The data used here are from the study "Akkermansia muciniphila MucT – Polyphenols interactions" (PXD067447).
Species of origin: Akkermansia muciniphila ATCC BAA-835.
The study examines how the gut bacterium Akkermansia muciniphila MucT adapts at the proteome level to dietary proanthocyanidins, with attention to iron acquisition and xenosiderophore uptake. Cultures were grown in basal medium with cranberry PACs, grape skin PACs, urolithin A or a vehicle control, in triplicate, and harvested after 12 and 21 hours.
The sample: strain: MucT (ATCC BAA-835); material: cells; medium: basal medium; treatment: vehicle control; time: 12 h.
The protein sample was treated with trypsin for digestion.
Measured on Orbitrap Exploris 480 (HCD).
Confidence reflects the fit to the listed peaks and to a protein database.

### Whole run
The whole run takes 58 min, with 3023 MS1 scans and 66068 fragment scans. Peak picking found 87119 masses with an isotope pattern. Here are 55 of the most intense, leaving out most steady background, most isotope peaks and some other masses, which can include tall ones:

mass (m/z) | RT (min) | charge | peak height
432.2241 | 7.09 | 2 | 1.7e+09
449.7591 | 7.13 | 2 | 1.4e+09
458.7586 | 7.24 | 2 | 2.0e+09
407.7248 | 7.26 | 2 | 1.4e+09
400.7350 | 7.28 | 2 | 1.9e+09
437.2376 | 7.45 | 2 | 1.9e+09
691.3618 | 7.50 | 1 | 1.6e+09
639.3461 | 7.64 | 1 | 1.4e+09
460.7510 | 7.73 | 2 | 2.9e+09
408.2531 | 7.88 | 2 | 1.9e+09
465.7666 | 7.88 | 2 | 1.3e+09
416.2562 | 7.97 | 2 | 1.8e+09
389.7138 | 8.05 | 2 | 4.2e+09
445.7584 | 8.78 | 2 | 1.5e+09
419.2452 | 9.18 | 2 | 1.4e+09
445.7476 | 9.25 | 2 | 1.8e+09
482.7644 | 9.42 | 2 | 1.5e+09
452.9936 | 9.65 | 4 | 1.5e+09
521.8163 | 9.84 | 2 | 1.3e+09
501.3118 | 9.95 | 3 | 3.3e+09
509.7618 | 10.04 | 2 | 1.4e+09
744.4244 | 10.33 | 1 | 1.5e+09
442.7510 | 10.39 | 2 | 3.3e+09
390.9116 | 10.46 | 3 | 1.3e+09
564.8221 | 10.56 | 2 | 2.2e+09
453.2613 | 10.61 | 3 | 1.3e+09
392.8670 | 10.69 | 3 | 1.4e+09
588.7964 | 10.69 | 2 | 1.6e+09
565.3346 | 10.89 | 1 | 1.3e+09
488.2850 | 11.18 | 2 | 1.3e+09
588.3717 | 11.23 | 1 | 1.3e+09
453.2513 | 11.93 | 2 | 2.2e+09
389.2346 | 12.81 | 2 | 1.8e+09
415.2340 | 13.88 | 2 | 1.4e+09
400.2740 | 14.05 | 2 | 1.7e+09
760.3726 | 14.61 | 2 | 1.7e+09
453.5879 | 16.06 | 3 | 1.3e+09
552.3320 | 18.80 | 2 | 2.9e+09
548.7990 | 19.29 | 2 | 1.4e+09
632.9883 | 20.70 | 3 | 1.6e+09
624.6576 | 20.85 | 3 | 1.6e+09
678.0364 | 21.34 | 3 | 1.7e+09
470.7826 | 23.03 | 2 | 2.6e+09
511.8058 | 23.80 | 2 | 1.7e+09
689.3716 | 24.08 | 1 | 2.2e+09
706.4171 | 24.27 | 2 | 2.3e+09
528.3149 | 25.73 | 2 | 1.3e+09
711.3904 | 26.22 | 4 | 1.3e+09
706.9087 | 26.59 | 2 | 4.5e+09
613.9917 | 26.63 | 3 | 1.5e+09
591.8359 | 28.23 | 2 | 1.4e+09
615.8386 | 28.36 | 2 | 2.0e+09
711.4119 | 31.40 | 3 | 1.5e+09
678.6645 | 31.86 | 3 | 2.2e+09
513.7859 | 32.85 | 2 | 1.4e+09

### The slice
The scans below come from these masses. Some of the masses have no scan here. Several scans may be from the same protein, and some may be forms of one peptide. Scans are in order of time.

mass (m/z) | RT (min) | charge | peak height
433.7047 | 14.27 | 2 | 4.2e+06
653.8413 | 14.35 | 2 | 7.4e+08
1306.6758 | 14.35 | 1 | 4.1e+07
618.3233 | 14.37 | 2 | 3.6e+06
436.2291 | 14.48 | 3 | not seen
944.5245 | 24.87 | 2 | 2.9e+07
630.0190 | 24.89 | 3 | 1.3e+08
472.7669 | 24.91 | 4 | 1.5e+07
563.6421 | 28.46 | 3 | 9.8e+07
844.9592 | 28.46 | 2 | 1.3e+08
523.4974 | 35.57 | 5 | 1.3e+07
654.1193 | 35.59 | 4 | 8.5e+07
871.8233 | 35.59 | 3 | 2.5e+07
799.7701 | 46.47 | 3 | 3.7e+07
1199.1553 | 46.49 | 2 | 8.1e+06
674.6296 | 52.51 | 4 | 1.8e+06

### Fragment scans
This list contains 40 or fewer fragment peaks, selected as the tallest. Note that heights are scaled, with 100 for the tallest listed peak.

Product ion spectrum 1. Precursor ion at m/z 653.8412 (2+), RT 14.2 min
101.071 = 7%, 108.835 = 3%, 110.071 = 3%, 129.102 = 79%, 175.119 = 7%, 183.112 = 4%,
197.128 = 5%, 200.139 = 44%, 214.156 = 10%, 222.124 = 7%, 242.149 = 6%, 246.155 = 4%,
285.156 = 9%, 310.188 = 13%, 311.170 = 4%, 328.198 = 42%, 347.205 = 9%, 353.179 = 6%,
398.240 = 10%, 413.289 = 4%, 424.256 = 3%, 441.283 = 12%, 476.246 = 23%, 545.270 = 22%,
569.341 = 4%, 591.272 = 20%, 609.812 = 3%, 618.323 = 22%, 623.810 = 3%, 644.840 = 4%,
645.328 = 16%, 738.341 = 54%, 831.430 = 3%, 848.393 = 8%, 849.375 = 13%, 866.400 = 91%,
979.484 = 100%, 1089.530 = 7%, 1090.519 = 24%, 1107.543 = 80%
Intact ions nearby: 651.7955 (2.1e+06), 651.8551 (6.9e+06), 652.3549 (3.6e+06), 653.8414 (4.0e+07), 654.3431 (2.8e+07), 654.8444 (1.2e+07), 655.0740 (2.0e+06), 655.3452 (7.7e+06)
What it could be:
1. AKQIQFDETAR - 99%
Fragment assignments: y8 (979.48), y7 (866.40), y9 (1107.54), y6 (738.34), b2 (200.14), b3 (328.20), y9-NH3 (1090.52), y4 (476.25), y9-H2O++ (545.27), y10++ (618.32), y5 (591.27), precursor-NH3++ (645.33), y7-NH3 (849.38), b3-H2O (310.19), b4 (441.28), internal QI-CO (214.16), y3 (347.21), y7-H2O (848.39), y9-H2O (1089.53), y1 (175.12), Q immonium (101.07), internal QI (242.15), b5 (569.34), b2-NH3 (183.11), a4 (413.29), y2 (246.16), b3-NH3 (311.17), precursor-H2O++ (644.84), y10-NH3++ (609.81), b4-NH3 (424.26), b7 (831.43)

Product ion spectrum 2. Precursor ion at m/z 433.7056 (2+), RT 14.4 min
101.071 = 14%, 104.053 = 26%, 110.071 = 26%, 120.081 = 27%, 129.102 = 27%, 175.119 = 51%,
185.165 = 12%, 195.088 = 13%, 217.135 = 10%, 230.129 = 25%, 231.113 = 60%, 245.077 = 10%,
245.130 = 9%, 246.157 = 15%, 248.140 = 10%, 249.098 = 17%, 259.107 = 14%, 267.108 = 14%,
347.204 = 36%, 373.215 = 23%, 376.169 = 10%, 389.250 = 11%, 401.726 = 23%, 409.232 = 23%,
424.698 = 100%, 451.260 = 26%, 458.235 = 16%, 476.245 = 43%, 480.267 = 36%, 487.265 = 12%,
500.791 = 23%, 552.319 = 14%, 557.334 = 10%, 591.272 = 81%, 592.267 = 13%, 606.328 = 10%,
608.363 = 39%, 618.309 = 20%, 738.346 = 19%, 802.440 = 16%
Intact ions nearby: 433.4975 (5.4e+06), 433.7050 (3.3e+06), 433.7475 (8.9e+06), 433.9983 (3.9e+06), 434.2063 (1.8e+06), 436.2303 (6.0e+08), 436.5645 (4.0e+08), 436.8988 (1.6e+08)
Against scan 1, the neutral mass is about 440.27 Da lighter. The peaks in common include that scan's y1, y2, y3, y4, y5 and y6.
What it could be:
1. QFDETAR - 99%
Fragment assignments: precursor-H2O++ (424.70), y5 (591.27), y1 (175.12), y4 (476.25), y3 (347.20), F immonium (120.08), y6 (738.35), y4-H2O (458.24), y2 (246.16), b2-NH3 (259.11), a1 (101.07), a2 (248.14), internal DE (245.08)

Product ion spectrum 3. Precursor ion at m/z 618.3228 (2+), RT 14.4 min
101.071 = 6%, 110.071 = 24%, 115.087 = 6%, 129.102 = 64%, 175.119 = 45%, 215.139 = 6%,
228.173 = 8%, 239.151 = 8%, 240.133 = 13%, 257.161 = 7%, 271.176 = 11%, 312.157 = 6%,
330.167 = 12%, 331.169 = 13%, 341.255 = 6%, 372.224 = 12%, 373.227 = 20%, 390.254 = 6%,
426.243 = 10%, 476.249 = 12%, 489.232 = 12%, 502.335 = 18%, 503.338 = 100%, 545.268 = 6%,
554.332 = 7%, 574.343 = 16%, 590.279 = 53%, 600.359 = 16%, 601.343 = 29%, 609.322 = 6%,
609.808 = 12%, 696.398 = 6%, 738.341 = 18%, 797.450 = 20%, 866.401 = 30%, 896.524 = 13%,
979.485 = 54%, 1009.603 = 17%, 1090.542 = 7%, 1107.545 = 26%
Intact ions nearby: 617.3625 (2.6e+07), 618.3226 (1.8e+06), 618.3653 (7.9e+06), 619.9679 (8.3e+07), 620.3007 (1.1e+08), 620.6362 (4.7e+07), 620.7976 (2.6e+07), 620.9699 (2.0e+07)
Relative to scan 1, the neutral mass is about 71.04 Da lighter. The two peak together, so the shorter may have broken off the longer in the ion source. The peaks in common include that scan's y1, y4, y6, y7, y8 and y9. Shifted by that mass: scan 1's b3 to 257.16 (b2 here).
What it could be:
1. KQIQFDETAR - 99%
Fragment assignments: y8 (979.49), y1 (175.12), y7 (866.40), y9 (1107.55), y6 (738.34), b2-NH3 (240.13), y4 (476.25), precursor-NH3++ (609.81), b2-H2O (239.15), b2 (257.16), precursor-H2O++ (609.32), y9-H2O++ (545.27), Q immonium (101.07)

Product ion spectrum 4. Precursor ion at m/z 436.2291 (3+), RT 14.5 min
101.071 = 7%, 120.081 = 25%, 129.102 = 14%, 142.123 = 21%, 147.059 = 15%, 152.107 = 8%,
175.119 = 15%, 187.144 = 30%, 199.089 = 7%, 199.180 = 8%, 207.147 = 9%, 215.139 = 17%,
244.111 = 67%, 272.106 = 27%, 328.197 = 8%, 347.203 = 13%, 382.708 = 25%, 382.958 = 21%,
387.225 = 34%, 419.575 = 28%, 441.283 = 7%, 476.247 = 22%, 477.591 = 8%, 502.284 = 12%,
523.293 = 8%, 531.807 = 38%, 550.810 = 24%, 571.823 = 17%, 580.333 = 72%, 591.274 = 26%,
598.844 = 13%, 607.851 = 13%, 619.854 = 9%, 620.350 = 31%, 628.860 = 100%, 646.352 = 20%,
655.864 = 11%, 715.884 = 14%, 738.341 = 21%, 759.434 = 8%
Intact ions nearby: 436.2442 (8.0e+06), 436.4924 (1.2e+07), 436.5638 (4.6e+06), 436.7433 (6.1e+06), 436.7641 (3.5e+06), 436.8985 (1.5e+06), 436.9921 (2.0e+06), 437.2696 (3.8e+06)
Same neutral mass as scan 1, in a different charge state and at about the same time. Recurring here: that scan's b3, b4, y1, y3, y4, y5 and y6.
What it could be:
1. AKQIQFDETAR - 99%
Fragment assignments: y5 (591.27), F immonium (120.08), y4 (476.25), y6 (738.34), y1 (175.12), y3 (347.20), b3 (328.20), b4 (441.28), Q immonium (101.07)

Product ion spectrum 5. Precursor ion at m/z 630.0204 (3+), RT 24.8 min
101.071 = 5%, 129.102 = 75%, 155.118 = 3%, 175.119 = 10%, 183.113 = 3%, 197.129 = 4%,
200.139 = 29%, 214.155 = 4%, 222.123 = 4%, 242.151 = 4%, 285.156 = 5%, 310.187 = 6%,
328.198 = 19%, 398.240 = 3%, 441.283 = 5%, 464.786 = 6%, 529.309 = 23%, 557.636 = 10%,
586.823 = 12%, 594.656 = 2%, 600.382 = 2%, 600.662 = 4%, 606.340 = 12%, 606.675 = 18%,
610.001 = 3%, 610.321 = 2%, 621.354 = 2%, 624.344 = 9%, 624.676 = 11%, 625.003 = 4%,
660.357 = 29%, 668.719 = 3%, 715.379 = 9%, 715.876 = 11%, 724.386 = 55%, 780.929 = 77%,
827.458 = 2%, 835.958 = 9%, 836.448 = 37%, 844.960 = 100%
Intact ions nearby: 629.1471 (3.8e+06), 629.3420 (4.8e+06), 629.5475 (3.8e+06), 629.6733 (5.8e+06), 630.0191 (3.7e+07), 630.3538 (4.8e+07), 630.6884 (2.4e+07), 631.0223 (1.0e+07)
Relative to scan 1, the neutral mass is about 581.37 Da heavier. Shared peaks include scan 1's b2, b3, b4 and y1.
What it could be:
1. AKQIQFDETARQALLR - 99%
Fragment assignments: y14++ (844.96), y13++ (780.93), y12++ (724.39), y14-NH3++ (836.45), y11++ (660.36), b2 (200.14), y9++ (529.31), b3 (328.20), y15+++ isotope (606.68), y10++ (586.82), y15+++ (606.34), precursor-NH3+++ isotope (624.68), y12-NH3++ (715.88), y1 (175.12), y14-H2O++ (835.96), precursor-NH3+++ (624.34), y12-H2O++ (715.38), y8++ (464.79), b3-H2O (310.19), Q immonium (101.07), b4 (441.28), internal QI-CO (214.16), internal QI (242.15), b2-NH3 (183.11), y5 (600.38)

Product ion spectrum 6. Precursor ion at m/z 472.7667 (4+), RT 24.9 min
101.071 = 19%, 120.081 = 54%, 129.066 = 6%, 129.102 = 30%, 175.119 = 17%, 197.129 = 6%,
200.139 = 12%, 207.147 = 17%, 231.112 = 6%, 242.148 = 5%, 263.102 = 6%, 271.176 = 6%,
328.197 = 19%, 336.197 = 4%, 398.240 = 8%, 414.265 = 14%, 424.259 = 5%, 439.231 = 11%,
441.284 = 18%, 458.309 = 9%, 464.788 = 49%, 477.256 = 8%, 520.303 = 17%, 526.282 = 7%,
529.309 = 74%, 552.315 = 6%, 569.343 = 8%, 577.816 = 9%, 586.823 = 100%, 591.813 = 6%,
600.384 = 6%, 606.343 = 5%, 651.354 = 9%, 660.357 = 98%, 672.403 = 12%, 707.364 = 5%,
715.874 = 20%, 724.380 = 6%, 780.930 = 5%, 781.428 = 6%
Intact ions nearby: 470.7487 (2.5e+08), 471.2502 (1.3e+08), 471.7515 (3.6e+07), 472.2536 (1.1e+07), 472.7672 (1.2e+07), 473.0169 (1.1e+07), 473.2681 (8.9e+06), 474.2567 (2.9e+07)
The same neutral mass as scan 5, in a different charge state and at about the same time. Recurring here: scan 5's y5, y8++, y9++, y10++, y11++, y12++, y13++ and y15+++.
What it could be:
1. AKQIQFDETARQALLR - 99%
Fragment assignments: y10++ (586.82), y11++ (660.36), y9++ (529.31), F immonium (120.08), y8++ (464.79), y12-NH3++ (715.87), b3 (328.20), Q immonium (101.07), b4 (441.28), y1 (175.12), y9-H2O++ (520.30), y7++ (414.27), b2 (200.14), y11-H2O++ (651.35), y10-H2O++ (577.82), b5 (569.34), y2-NH3 (271.18), internal FD (263.10), b5-NH3 (552.32), y5 (600.38), y12++ (724.38), y13++ isotope (781.43), internal QI (242.15), y15+++ (606.34), y13++ (780.93), b4-NH3 (424.26)

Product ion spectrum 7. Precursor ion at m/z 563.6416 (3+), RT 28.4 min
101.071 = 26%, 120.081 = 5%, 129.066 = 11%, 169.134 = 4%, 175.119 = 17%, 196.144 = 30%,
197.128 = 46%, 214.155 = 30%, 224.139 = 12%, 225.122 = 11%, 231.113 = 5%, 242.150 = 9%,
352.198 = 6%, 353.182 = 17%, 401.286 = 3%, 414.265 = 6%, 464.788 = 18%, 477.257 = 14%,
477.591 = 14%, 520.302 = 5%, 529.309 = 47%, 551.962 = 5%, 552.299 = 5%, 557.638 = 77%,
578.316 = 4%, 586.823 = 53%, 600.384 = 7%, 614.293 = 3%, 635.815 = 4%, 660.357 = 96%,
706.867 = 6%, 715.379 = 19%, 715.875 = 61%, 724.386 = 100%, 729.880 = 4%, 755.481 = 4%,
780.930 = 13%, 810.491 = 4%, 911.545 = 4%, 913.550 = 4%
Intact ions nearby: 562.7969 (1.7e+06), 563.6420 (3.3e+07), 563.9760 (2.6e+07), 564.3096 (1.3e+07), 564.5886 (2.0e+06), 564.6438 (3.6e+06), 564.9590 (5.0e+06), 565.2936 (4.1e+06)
Compared with scan 6, this peptide measures about 199.13 Da lighter. Recurring here: scan 6's y5, y7++, y8++, y9++, y10++, y11++, y12++ and y13++. Moved by the same mass: scan 6's b4 to 242.15 (b2 here).
What it could be:
1. QIQFDETARQALLR - 99%
Fragment assignments: y12++ (724.39), y11++ (660.36), precursor-H2O+++ (557.64), y12-NH3++ (715.88), y10++ (586.82), y9++ (529.31), a2 (214.16), a1 (101.07), y12-H2O++ (715.38), y8++ (464.79), b3-NH3 (353.18), y1 (175.12), y13++ (780.93), b2-H2O (224.14), b2-NH3 (225.12), b2 (242.15), y5 (600.38), y7++ (414.27), b3-H2O (352.20), F immonium (120.08), y9-H2O++ (520.30), y8-NH3 (911.55), y7-NH3 (810.49), y10-NH3++ (578.32), b11-H2O++ (635.82), b5-H2O (614.29), y3 (401.29)

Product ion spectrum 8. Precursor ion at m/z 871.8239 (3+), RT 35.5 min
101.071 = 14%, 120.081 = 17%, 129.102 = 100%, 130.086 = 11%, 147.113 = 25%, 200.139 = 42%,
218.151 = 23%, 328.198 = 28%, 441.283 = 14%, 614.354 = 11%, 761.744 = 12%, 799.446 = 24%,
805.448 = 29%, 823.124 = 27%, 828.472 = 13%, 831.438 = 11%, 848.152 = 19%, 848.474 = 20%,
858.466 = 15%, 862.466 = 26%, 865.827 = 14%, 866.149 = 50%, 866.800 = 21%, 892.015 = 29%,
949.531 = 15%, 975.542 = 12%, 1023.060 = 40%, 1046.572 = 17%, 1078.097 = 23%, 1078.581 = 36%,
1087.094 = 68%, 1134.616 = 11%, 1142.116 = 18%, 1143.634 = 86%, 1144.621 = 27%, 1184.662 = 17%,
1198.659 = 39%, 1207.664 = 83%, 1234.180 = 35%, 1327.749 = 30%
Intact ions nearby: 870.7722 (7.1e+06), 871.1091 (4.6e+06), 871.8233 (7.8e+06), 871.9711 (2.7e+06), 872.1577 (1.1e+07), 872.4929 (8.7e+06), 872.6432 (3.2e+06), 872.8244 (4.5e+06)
Relative to scan 5, this peptide measures about 725.41 Da heavier. Shared peaks include that scan's b2, b3 and b4. Shifted by that mass, divided by the ion's charge: that scan's y9++ to 892.02 (y16++ here), y10++ to 949.53 (y17++ here), y11++ to 1023.06 (y18++ here), y12++ to 1087.09 (y19++ here), y13++ to 1143.63 (y20++ here).
What it could be:
1. AKQIQFDETARQALLRGVEQIAK - 90%
Fragment assignments: y1-H2O (129.10), y20++ (1143.63), y21++ (1207.66), y19++ (1087.09), precursor-NH3+++ (866.15), b2 (200.14), y18++ (1023.06), b21++ (1198.66), y19-NH3++ (1078.58), b22++ (1234.18), y21+++ (805.45), y16++ (892.02), b3 (328.20), y1 (147.11), b19++ (1078.10), y2 (218.15), b20++ (1142.12), F immonium (120.08), y17++ (949.53), Q immonium (101.07), b4 (441.28), precursor-H2O+++ (865.83), y1-NH3 (130.09), b7 (831.44)

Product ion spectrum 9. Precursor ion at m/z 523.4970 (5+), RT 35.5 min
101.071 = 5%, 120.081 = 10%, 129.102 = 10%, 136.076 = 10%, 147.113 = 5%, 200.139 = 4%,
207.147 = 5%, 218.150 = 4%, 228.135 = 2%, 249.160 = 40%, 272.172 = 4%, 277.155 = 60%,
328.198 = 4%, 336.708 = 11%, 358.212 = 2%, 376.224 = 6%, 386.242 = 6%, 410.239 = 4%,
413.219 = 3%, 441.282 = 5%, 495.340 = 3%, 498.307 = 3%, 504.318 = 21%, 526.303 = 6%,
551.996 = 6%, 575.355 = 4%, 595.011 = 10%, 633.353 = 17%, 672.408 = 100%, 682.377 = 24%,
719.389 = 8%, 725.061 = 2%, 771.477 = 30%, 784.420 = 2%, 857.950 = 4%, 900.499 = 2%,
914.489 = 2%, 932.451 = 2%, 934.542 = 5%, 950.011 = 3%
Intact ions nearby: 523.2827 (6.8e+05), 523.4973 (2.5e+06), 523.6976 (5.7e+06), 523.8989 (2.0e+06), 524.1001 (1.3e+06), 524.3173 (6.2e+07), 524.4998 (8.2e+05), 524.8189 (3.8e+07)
The same neutral mass as scan 8, in a different charge state and at about the same time. Recurring here: that scan's b2, b3, b4, y1 and y2.
What it could be:
1. AKQIQFDETARQALLRGVEQIAK - 90%
Fragment assignments: y18+++ (682.38), y17+++ (633.35), y16+++ (595.01), y1-H2O (129.10), F immonium (120.08), y15+++ (552.00), y1 (147.11), Q immonium (101.07), b4 (441.28), b3 (328.20), b2 (200.14), y2 (218.15), y9-H2O++ (498.31), y19+++ (725.06)
Looks chimeric with: LYVPAPFLK, charge 2, m/z 524.32; its peaks: b2 (277.16), b3 (376.22), y4 (504.32), y5 (575.36), y6 (672.41), y7 (771.48), y8 (934.54)

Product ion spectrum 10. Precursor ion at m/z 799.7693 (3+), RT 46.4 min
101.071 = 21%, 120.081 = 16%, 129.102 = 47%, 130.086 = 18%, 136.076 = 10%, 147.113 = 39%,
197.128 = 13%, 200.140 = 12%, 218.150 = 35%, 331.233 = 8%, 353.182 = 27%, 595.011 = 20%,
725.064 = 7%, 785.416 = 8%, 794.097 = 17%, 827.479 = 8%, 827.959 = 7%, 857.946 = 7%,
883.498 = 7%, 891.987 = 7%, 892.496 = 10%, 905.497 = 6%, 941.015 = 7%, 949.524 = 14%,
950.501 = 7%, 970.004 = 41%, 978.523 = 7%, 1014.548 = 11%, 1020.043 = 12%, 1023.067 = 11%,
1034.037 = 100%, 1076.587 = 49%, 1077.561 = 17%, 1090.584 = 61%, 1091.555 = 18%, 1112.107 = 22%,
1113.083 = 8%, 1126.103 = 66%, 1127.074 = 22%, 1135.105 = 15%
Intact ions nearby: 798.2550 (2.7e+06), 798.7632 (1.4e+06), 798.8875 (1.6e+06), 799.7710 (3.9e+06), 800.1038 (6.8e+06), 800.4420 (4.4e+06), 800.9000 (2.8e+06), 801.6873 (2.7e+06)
Against scan 9, this peptide measures about 216.16 Da lighter. The peaks in common include that scan's y1, y2 and y19+++.
What it could be:
1. [Gln->pyro-Glu]-QIQFDETARQALLRGVEQIAK - 90%
Fragment assignments: b18++ (1034.04), b20++ (1126.10), b19++ (1090.58), y1-H2O (129.10), b17++ (970.00), y1 (147.11), y2 (218.15), b3 (353.18), Q immonium (101.07), y1-NH3 (130.09), precursor-NH3+++ (794.10), F immonium (120.08), y20-NH3++ (1135.11), y17++ (949.52), a2 (197.13), y2-H2O (200.14), y18-NH3++ (1014.55), y18++ (1023.07), y15++ (827.48), y3 (331.23), y8-NH3 (883.50), y19+++ (725.06), y17-NH3++ (941.02), b16++ (905.50)

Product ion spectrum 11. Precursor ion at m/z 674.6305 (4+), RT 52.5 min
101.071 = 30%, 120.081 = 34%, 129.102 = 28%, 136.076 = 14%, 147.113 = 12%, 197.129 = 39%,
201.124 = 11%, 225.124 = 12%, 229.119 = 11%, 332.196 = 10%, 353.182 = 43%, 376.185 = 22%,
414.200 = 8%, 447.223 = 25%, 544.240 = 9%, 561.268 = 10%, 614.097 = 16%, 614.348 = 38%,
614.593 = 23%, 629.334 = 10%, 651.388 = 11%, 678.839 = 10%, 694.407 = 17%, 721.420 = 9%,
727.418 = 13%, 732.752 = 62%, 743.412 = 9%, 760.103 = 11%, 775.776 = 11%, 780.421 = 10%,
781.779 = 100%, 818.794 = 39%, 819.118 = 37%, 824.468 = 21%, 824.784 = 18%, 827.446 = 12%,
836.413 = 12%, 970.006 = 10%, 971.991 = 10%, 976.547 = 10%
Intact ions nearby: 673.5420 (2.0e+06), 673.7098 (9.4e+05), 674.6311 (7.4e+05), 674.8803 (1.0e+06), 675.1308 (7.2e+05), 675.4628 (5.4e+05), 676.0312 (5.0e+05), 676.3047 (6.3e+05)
Compared with scan 10, the neutral mass is about 298.21 Da heavier. Recurring here: that scan's b3, b17++ and y1. Shifted by that mass, divided by the ion's charge: that scan's y19+++ to 824.47 (y22+++ here).
What it could be:
1. [Gln->pyro-Glu]-QIQFDETARQALLRGVEQIAKAVK - 90%
Fragment assignments: y21+++ (781.78), y20+++ (732.75), b3 (353.18), a2 (197.13), F immonium (120.08), Q immonium (101.07), y1-H2O (129.10), y22+++ (824.47), y19+++ (694.41), y1 (147.11), b2 (225.12), b14++ (827.45), internal VE-CO (201.12), internal VE (229.12), y18+++ (651.39), b17++ (970.01), internal GVEQ (414.20)

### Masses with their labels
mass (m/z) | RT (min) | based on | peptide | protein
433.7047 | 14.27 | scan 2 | QFDETAR | groEL
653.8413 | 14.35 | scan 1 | AKQIQFDETAR | groEL
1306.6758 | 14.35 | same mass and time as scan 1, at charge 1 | AKQIQFDETAR | groEL
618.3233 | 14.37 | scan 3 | KQIQFDETAR | groEL
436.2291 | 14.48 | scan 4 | AKQIQFDETAR | groEL
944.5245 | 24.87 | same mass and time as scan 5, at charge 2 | AKQIQFDETARQALLR | groEL
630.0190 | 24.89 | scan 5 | AKQIQFDETARQALLR | groEL
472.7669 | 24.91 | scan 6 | AKQIQFDETARQALLR | groEL
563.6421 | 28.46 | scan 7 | QIQFDETARQALLR | groEL
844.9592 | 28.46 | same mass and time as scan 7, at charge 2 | QIQFDETARQALLR | groEL
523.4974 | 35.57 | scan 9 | AKQIQFDETARQALLRGVEQIAK | groEL
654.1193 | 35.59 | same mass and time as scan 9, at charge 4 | AKQIQFDETARQALLRGVEQIAK | groEL
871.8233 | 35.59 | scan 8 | AKQIQFDETARQALLRGVEQIAK | groEL
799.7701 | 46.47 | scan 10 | [Gln->pyro-Glu]-QIQFDETARQALLRGVEQIAK | groEL
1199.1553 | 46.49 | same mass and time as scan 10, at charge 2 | [Gln->pyro-Glu]-QIQFDETARQALLRGVEQIAK | groEL
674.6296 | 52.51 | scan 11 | [Gln->pyro-Glu]-QIQFDETARQALLRGVEQIAKAVK | groEL

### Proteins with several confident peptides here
- Scans 1, 2, 3, 4, 5, 6, 7, 8, 9, 10 and 11: 8 peptides of Chaperonin GroEL (groEL, B2UKV8). These scans cover residues 2-27 of its 550 residues.